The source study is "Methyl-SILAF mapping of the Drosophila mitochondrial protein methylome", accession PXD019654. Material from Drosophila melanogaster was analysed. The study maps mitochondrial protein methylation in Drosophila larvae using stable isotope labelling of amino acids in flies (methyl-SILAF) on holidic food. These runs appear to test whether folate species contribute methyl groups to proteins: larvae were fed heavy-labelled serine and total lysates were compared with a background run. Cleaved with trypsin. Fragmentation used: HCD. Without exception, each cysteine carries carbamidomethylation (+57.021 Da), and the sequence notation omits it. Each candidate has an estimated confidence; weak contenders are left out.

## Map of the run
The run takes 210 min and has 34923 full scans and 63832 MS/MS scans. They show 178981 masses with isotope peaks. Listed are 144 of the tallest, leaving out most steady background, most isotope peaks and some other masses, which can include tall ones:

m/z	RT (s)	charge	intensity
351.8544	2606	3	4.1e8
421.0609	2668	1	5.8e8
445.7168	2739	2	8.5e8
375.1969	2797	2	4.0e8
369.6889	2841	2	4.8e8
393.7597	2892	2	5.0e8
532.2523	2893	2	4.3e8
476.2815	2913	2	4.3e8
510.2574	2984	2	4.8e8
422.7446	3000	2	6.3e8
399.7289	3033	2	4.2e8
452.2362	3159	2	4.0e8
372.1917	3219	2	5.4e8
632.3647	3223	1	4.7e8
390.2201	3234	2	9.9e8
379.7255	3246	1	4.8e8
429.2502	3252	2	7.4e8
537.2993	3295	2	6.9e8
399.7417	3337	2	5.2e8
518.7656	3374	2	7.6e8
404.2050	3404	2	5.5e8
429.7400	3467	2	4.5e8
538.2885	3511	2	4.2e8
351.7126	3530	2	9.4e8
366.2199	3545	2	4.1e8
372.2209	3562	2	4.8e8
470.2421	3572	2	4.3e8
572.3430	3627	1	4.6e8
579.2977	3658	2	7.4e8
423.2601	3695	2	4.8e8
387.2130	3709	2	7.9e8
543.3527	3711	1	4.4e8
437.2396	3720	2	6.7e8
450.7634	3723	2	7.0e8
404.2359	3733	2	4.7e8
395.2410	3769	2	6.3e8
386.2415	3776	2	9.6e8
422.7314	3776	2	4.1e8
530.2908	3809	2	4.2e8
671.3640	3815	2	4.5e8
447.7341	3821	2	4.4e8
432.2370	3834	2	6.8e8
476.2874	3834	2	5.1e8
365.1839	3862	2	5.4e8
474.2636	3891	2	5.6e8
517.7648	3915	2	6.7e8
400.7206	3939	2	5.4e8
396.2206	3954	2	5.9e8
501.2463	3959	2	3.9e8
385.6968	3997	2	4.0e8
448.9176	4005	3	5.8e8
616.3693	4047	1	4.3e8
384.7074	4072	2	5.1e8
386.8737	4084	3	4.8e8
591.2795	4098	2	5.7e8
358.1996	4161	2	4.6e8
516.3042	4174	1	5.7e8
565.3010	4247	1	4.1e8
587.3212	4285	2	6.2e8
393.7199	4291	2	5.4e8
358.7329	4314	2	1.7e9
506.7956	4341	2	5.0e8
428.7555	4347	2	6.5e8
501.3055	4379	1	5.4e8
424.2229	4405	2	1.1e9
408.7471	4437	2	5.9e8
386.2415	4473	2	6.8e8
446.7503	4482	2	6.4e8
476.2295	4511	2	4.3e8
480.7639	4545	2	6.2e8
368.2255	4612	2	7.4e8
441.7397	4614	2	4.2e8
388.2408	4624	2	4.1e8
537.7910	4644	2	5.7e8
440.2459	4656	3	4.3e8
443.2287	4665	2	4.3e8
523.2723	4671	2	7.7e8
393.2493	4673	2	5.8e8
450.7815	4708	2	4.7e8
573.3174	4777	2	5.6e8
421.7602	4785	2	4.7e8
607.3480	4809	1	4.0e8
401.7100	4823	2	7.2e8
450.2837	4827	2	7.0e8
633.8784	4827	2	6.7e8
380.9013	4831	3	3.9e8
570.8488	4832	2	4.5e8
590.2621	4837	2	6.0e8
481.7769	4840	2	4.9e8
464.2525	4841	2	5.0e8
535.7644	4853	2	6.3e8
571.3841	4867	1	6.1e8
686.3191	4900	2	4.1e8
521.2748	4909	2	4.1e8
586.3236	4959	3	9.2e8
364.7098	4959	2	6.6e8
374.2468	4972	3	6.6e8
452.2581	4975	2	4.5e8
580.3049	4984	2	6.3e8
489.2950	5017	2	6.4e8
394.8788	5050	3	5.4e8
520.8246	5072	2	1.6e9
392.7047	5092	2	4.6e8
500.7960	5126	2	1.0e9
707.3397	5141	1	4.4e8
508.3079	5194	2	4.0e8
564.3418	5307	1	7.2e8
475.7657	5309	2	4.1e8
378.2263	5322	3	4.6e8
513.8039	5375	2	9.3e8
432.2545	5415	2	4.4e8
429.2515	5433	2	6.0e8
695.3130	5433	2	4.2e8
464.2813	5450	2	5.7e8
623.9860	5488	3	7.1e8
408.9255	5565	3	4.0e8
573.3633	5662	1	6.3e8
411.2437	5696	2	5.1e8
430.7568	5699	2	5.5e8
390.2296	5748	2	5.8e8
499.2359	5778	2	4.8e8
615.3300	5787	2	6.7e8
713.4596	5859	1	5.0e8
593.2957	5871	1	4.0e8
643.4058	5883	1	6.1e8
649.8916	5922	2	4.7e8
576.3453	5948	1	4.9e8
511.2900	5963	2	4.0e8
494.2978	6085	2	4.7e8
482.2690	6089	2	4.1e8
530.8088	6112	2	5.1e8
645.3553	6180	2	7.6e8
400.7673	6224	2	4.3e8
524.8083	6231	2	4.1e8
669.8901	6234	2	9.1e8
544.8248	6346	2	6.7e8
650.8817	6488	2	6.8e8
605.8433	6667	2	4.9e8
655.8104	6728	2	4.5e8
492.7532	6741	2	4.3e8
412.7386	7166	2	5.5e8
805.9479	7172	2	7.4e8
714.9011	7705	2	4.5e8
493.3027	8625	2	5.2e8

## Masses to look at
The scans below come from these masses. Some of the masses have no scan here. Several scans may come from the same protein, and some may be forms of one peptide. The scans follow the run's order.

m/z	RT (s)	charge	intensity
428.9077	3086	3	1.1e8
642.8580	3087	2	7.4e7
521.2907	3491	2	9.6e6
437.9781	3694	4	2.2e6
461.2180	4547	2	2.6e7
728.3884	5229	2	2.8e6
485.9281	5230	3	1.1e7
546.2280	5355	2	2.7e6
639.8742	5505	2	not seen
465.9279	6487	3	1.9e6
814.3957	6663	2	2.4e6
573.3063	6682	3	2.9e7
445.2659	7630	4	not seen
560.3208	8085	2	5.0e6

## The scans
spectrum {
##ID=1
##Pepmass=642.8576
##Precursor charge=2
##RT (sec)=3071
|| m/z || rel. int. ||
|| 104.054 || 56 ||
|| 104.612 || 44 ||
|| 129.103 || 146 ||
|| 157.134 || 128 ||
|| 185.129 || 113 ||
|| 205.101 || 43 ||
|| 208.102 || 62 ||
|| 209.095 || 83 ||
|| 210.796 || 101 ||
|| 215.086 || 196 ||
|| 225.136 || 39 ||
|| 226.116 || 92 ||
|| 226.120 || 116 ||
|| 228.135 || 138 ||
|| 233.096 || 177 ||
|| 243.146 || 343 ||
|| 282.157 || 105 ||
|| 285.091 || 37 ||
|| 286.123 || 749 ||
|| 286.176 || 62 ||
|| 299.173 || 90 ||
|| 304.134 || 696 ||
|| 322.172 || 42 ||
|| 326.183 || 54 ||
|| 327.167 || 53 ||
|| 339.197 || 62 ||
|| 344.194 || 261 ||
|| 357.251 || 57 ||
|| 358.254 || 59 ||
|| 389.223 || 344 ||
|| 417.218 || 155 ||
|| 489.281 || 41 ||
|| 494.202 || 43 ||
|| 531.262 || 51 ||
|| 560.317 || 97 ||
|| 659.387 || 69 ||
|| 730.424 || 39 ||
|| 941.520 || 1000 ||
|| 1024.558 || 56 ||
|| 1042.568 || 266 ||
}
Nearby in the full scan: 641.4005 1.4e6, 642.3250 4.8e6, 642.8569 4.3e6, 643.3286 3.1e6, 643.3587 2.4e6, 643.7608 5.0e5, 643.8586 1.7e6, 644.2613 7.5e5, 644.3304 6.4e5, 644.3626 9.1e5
Assignments: {"y5+": 489.281, "y6+": 560.317, "y7+": 659.387, "y8+": 730.424, "y10+": 941.520, "y11+": 1042.568, "b2+": 243.146, "b3+": 344.194, "y11-H2O+": 1024.558, "b2-H2O+": 225.136, "b2-NH3+": 226.120, "b3-H2O+": 326.183, "b3-NH3+": 327.167, "int(VAG)": 228.135, "int(AVAG)": 299.173}
Suggested sequence: NKTPNAVAGAVSR
Estimated confidence: confident
Other contenders: nothing close
From: Putative ATP synthase subunit f, mitochondrial (ATPsynF, Q9W141)

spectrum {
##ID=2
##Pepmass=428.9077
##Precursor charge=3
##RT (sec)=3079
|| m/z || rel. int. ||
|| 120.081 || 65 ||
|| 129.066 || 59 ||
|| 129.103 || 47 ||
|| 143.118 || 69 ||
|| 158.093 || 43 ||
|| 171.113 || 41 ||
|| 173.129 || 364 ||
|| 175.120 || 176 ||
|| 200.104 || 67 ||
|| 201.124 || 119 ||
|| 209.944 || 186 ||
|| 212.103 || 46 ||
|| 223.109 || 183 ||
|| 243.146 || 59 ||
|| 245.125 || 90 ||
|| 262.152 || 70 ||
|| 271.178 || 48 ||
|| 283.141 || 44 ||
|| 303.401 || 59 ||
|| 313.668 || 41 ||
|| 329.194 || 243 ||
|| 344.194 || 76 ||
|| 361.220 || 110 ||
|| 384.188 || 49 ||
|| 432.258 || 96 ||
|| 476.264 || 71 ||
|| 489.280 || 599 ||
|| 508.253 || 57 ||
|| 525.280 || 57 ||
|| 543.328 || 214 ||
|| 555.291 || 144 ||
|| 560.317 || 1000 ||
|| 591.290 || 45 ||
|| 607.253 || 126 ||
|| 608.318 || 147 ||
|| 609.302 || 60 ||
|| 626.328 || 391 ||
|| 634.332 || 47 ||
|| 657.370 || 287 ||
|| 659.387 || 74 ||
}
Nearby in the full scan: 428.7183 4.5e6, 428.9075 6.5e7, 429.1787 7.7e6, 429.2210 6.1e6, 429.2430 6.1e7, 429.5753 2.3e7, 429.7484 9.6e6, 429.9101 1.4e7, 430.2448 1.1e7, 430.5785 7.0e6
Same neutral mass as scan 1, in a different charge state and at about the same time. The peaks in common include that scan's b2+, b3+, y5+, y6+ and y7+.
Assignments: {"y1+": 175.120, "y2+": 262.152, "y3+": 361.220, "y4+": 432.258, "y5+": 489.280, "y6+": 560.317, "y7+": 659.387, "b2+": 243.146, "b3+": 344.194, "b5+": 555.291, "b6+": 626.328, "b6++": 313.668, "y1-NH3+": 158.093, "y2-NH3+": 245.125, "b6-H2O+": 608.318, "b6-NH3+": 609.302, "int(AG)": 129.066, "int(AV-CO)": 143.118, "int(AV)": 171.113, "int(AGA)": 200.104, "int(PN)": 212.103, "int(PNA)": 283.141, "int(TPNA)": 384.188}
Suggested sequence: NKTPNAVAGAVSR
Estimated confidence: confident
Other contenders: nothing close
From: Putative ATP synthase subunit f, mitochondrial (ATPsynF, Q9W141)

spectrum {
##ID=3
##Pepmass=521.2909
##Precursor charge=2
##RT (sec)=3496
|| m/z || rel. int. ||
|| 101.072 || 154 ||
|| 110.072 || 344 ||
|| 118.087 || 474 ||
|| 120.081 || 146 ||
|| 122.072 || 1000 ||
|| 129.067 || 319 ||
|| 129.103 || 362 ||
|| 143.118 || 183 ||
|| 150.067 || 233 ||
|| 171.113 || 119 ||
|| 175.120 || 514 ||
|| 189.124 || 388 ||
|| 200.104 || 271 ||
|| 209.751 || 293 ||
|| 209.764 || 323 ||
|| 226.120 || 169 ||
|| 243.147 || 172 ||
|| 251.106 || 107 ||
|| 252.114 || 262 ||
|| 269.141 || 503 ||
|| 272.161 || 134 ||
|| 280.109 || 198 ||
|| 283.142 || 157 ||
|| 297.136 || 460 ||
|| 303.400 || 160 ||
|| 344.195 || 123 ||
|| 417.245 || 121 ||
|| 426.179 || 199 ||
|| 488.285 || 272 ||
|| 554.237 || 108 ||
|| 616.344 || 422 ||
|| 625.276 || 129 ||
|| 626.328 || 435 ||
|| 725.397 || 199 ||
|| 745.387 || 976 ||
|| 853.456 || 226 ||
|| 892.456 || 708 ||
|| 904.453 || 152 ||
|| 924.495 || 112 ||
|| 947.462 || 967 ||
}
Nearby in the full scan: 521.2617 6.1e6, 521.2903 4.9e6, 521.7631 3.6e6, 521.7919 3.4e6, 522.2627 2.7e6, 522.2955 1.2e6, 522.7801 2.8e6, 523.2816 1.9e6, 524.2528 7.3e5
Compared with scan 2, this peptide measures about 243.13 Da lighter. Recurring here: scan 2's b2+, b3+ and b6+. Moved by the same mass: scan 2's y3+ to 118.087 (y1+ here), y4+ to 189.124 (y2+ here).
Assignments: {"y1+": 118.087, "y2+": 189.124, "b2+": 243.147, "b3+": 344.195, "b6+": 626.328, "b7+": 725.397, "b9+": 853.456, "b10+": 924.495, "y2-H2O+": 171.113, "b2-NH3+": 226.120, "b5-H2O++": 269.141, "int(AGA)": 200.104, "int(PNA)": 283.142}
Suggested sequence: NKTPNAVAGAV
Estimated confidence: confident
Other contenders: nothing close
From: Putative ATP synthase subunit f, mitochondrial (ATPsynF, Q9W141)

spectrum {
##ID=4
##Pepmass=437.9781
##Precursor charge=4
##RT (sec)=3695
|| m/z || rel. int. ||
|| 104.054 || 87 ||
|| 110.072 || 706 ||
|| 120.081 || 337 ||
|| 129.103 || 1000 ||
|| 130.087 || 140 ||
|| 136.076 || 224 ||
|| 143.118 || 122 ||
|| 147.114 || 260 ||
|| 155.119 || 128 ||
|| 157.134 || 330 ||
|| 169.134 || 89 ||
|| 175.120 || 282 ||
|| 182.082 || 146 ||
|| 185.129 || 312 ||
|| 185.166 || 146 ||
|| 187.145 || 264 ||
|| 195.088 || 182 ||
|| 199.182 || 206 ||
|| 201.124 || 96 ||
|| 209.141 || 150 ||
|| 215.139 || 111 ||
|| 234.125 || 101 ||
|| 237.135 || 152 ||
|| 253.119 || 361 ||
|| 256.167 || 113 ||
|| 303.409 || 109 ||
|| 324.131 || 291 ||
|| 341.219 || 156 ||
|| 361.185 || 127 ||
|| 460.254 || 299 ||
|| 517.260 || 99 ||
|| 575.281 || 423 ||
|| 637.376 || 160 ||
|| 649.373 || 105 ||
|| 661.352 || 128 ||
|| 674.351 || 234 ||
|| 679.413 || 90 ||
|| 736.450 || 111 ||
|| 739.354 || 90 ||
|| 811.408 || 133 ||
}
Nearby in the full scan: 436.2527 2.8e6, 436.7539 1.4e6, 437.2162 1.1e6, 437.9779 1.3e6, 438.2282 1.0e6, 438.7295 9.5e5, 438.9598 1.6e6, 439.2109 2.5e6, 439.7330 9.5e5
Assignments: {"y1+": 175.120, "y3+": 361.185, "y4+": 460.254, "y5+": 575.281, "y6+": 674.351, "y7+": 811.408, "y14+++": 517.260, "H immonium": 110.072, "F immonium": 120.081}
Suggested sequence: KAPGNSHFVHVDVGER
Estimated confidence: fairly confident
Other contenders: nothing close
From: Thioredoxin domain-containing protein 17 (cl, Q9VMQ9)

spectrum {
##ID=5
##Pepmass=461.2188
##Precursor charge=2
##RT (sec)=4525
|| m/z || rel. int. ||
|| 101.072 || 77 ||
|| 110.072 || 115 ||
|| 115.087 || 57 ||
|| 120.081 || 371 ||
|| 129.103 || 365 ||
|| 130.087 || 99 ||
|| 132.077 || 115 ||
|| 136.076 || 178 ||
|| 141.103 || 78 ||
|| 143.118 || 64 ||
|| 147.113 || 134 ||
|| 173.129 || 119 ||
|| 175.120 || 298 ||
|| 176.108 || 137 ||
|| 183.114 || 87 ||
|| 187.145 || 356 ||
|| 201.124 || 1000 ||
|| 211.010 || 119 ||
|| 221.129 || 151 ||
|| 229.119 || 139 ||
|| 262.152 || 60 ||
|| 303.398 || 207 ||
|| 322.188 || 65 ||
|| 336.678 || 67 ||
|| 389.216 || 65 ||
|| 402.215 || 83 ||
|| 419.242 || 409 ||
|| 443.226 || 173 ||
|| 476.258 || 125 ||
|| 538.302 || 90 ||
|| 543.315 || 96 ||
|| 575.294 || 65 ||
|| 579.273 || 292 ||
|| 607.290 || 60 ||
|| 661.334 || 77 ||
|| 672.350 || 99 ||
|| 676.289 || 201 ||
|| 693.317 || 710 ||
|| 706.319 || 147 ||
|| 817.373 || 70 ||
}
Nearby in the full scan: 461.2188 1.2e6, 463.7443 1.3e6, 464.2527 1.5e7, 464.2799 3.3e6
Assignments: {"y1+": 175.120, "y2+": 322.188, "y3+": 419.242, "y4+": 579.273, "y5+": 693.317, "b2+": 229.119, "y3-NH3+": 402.215, "y5-NH3+": 676.289, "a2+": 201.124, "F immonium": 120.081}
Suggested sequence: DLNCPFR
Estimated confidence: confident
Other contenders: nothing close
From: Thioredoxin domain-containing protein 17 (cl, Q9VMQ9)

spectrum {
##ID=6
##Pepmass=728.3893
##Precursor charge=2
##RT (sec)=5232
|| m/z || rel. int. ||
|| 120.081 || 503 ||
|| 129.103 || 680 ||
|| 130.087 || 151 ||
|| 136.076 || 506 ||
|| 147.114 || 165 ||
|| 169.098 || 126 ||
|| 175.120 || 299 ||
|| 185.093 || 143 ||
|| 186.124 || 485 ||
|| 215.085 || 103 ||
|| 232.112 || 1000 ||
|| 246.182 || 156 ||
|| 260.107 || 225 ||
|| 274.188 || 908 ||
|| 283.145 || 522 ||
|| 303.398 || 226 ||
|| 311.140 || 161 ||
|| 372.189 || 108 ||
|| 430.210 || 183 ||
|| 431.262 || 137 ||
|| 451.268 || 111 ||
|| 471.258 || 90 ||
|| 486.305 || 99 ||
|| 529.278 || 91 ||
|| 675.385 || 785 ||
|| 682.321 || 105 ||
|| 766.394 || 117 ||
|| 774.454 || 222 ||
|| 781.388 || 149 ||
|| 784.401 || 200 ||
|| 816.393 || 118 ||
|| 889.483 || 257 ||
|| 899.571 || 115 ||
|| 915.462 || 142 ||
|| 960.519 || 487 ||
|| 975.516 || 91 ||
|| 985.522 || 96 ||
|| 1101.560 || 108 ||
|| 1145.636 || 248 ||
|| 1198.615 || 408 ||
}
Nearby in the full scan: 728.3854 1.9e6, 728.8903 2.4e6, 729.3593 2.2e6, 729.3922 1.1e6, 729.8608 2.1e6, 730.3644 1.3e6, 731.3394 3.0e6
Assignments: {"y1+": 147.114, "y2+": 246.182, "y4+": 431.262, "y6+": 675.385, "y7+": 774.454, "y8+": 889.483, "y9+": 960.519, "y11+": 1145.636, "b2+": 311.140, "b6+": 682.321, "b7+": 781.388, "y1-H2O+": 129.103, "y1-NH3+": 130.087, "a2+": 283.145, "int(GK)": 186.124, "int(GKAD)": 372.189, "int(PFGQ)": 430.210, "int(PFGQV)": 529.278, "F immonium": 120.081, "Y immonium": 136.076}
Suggested sequence: FYGKADVPFGQVK
Estimated confidence: confident
Other contenders: nothing close
From: Putative ATP synthase subunit f, mitochondrial (ATPsynF, Q9W141)

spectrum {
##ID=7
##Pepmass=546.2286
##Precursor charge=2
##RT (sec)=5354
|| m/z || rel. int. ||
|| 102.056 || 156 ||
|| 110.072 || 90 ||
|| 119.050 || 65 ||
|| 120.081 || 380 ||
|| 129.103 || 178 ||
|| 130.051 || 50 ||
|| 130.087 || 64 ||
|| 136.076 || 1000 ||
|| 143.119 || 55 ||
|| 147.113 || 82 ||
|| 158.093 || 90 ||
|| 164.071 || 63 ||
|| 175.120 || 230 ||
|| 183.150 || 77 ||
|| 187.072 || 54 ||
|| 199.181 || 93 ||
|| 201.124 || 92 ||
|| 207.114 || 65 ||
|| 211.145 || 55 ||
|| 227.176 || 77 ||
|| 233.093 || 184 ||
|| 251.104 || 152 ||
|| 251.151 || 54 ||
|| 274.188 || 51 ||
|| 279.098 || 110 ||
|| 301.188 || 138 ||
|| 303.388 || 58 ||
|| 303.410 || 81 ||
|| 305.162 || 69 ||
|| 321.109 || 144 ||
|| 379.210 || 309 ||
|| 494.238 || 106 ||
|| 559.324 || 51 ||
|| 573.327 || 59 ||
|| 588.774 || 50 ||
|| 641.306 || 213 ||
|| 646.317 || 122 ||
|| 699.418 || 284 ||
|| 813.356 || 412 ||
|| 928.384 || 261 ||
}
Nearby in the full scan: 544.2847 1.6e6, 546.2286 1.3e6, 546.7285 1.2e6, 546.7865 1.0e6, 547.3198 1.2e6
Assignments: {"y1+": 175.120, "y3+": 379.210, "y4+": 494.238, "y5+": 641.306, "y7+": 813.356, "y8+": 928.384, "b2+": 279.098, "y1-NH3+": 158.093, "a2+": 251.104, "F immonium": 120.081, "Y immonium": 136.076}
Suggested sequence: YDGDFDFGR
Estimated confidence: confident
Other contenders: nothing close
From: Coenzyme Q8 (Coq8, Q9VYI6)

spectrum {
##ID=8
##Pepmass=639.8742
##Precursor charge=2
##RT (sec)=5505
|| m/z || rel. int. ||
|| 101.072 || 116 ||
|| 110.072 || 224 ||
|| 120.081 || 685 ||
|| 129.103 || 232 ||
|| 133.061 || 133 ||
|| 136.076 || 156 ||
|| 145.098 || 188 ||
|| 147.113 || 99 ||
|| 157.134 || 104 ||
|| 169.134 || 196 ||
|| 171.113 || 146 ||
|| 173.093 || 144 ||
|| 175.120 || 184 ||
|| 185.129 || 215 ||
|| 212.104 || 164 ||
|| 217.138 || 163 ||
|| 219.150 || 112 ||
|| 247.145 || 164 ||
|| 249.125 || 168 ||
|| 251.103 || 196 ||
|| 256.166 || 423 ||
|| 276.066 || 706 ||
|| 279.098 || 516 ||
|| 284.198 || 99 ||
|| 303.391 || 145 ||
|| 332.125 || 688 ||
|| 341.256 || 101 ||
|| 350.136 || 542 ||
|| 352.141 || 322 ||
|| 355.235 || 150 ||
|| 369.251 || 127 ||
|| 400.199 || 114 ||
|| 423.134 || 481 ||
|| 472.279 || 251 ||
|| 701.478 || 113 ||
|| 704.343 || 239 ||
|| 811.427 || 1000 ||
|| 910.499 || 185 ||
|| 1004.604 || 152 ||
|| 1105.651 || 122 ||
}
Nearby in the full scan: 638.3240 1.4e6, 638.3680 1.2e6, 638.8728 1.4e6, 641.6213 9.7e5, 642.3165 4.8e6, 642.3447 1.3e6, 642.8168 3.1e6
Assignments: {"y1+": 175.120, "y7+": 811.427, "y8+": 910.499, "b2+": 185.129, "b3+": 256.166, "b4+": 369.251, "a2+": 157.134, "a4+": 341.256, "int(ALV)": 284.198, "int(AALV)": 355.235, "H immonium": 110.072}
Suggested sequence: LAALVPTMVAHR
Estimated confidence: fairly confident
Other contenders: nothing close
From: Coenzyme Q8 (Coq8, Q9VYI6)

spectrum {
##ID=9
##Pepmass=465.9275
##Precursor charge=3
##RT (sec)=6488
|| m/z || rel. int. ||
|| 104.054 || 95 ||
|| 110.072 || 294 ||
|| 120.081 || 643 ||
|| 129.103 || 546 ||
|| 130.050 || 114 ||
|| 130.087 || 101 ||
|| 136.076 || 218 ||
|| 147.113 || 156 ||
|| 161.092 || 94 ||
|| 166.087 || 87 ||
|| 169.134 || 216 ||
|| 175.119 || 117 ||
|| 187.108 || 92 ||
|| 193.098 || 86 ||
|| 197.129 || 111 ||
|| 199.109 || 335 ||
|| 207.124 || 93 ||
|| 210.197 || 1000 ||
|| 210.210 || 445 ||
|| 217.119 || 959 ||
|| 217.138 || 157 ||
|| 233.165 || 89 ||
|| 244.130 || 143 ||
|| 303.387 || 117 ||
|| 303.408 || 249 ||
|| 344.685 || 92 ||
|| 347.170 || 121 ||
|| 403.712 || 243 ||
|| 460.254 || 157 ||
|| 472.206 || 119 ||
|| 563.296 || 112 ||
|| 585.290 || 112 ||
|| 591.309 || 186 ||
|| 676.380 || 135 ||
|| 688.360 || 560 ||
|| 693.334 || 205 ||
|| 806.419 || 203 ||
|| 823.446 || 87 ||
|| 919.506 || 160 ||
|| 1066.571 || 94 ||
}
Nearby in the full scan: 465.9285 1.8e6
Assignments: {"y2+": 217.119, "b2+": 244.130, "b6+": 693.334, "b6++": 347.170, "b7+": 806.419, "b7++": 403.712, "b8+": 919.506, "b8++": 460.254, "b9+": 1066.571, "y2-H2O+": 199.109, "int(PNTHL)": 563.296, "int(PNTHLI)": 676.380, "H immonium": 110.072, "F immonium": 120.081}
Suggested sequence: KDPNTHLIFLPT
Estimated confidence: confident
Other contenders: nothing close
From: Thioredoxin domain-containing protein 17 (cl, Q9VMQ9)

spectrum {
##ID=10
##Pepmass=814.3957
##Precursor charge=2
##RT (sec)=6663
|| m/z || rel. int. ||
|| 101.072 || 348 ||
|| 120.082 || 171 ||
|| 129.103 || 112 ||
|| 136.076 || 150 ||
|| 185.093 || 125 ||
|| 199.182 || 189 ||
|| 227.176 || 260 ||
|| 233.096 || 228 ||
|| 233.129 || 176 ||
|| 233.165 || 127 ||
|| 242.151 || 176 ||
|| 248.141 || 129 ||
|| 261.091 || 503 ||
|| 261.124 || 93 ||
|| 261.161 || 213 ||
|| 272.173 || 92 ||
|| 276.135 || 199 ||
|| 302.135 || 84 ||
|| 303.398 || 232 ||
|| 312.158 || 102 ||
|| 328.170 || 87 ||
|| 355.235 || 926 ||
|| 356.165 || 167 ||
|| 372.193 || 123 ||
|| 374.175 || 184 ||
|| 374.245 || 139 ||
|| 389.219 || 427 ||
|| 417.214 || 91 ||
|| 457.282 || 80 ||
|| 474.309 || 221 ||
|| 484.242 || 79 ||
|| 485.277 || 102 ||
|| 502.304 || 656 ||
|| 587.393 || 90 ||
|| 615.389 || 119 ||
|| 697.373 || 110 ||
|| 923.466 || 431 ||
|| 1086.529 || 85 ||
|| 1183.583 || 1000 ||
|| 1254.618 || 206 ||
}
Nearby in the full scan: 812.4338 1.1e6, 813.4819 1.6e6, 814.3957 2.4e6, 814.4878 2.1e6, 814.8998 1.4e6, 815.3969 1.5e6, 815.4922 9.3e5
Assignments: {"y2+": 272.173, "y5+": 697.373, "y7+": 923.466, "y8+": 1086.529, "y9+": 1183.583, "y10+": 1254.618, "b2+": 261.091, "b3+": 374.175, "b3-H2O+": 356.165, "a2+": 233.096, "Y immonium": 136.076}
Suggested sequence: EMIAPYPEYYVPR
Estimated confidence: confident
Other contenders: nothing close
From: Coenzyme Q8 (Coq8, Q9VYI6)

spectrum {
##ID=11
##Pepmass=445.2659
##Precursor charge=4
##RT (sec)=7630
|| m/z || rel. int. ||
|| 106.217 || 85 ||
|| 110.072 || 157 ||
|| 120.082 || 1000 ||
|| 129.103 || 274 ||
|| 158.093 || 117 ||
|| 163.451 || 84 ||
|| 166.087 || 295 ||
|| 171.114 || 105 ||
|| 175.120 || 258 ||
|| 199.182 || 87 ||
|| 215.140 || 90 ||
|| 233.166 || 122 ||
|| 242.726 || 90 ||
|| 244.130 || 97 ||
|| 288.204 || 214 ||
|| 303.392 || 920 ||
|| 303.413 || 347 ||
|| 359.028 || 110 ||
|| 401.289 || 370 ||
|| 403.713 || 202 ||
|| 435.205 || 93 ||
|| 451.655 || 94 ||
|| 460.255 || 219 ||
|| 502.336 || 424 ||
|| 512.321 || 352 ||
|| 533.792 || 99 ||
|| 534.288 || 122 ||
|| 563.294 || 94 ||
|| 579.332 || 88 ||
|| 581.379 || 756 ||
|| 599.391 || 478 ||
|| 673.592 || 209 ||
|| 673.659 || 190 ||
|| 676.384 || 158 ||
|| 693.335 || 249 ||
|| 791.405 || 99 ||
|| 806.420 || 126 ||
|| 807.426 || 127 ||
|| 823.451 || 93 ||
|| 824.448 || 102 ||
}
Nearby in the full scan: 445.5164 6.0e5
Relative to scan 9, this peptide measures about 382.27 Da heavier. Recurring here: scan 9's b2+, b6+, b7+, b7++ and b8++. Moved by the same mass: scan 9's y2+ to 599.391 (y5+ here).
Assignments: {"y1+": 175.120, "y2+": 288.204, "y3+": 401.289, "y4+": 502.336, "y5+": 599.391, "b2+": 244.130, "b6+": 693.335, "b7+": 806.420, "b7++": 403.713, "b8++": 460.255, "b9++": 533.792, "y1-NH3+": 158.093, "y5-H2O+": 581.379, "int(TL)": 215.140, "int(PNTHL)": 563.294, "int(PNTHLI)": 676.384, "H immonium": 110.072, "F immonium": 120.082, "b7+ isotope": 807.426}
Suggested sequence: KDPNTHLIFLPTLLR
Estimated confidence: confident
Other contenders: nothing close
From: Thioredoxin domain-containing protein 17 (cl, Q9VMQ9)

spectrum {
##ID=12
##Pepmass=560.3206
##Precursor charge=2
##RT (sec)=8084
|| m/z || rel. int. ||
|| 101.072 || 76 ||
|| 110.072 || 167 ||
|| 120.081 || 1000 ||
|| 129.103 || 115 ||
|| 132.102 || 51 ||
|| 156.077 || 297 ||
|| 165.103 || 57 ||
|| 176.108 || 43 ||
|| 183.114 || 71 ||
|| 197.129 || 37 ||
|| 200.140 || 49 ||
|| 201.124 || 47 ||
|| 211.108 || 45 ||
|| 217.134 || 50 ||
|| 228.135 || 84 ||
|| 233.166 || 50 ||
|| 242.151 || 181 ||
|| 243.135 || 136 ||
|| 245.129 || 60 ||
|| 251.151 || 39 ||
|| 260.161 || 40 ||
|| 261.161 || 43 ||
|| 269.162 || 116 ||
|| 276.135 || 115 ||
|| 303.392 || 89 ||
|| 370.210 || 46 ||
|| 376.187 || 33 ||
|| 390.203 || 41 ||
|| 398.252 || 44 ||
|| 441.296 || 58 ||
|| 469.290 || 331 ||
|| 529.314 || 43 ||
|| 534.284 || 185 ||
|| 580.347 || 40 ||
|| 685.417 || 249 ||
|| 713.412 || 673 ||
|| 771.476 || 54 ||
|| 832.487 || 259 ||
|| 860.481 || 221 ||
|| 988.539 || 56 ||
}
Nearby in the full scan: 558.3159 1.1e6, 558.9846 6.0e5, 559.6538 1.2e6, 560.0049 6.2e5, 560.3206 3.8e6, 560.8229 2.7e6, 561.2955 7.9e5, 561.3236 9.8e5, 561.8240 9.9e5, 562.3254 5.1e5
Assignments: {"y1+": 132.102, "y2+": 260.161, "b4+": 398.252, "b5+": 469.290, "b7+": 713.412, "b8+": 860.481, "b9+": 988.539, "y2-H2O+": 242.151, "y2-NH3+": 243.135, "y3-NH3+": 390.203, "a5+": 441.296, "a7+": 685.417, "a8+": 832.487, "int(PF-CO)": 217.134, "int(PF)": 245.129, "int(FQ)": 276.135, "Q immonium": 101.072, "F immonium": 120.081}
Suggested sequence: RAGIAPFFQL
Estimated confidence: confident
Other contenders: nothing close
From: Putative ATP synthase subunit f, mitochondrial (ATPsynF, Q9W141)

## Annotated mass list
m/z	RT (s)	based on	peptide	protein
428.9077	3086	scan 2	NKTPNAVAGAVSR	ATPsynF
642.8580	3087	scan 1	NKTPNAVAGAVSR	ATPsynF
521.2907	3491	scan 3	NKTPNAVAGAV	ATPsynF
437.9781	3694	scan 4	KAPGNSHFVHVDVGER	Thioredoxin domain-containing protein 17 (Q9VMQ9)
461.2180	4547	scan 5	DLNCPFR	Thioredoxin domain-containing protein 17 (Q9VMQ9)
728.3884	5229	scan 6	FYGKADVPFGQVK	ATPsynF
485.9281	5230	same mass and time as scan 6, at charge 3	FYGKADVPFGQVK	ATPsynF
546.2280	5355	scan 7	YDGDFDFGR	Coq8
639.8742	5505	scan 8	LAALVPTMVAHR	Coq8
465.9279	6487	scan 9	KDPNTHLIFLPT	Thioredoxin domain-containing protein 17 (Q9VMQ9)
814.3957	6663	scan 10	EMIAPYPEYYVPR	Coq8
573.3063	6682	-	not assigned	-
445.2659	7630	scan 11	KDPNTHLIFLPTLLR	Thioredoxin domain-containing protein 17 (Q9VMQ9)
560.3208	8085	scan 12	RAGIAPFFQL	ATPsynF

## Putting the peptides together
- Scans 1, 2, 3, 6 and 12: 4 peptides of Putative ATP synthase subunit f, mitochondrial (ATPsynF, Q9W141). These scans cover residues 23-35, 47-59 and 73-82 of its 107 residues.
- Scans 4, 5, 9 and 11: 4 peptides of Thioredoxin domain-containing protein 17 (cl, Q9VMQ9). These scans cover residues 59-74 and 79-100 of its 126 residues.
- Scans 7, 8 and 10: 3 peptides of Coenzyme Q8 (Coq8, Q9VYI6). These scans cover residues 438-450, 590-598 and 605-616 of its 661 residues.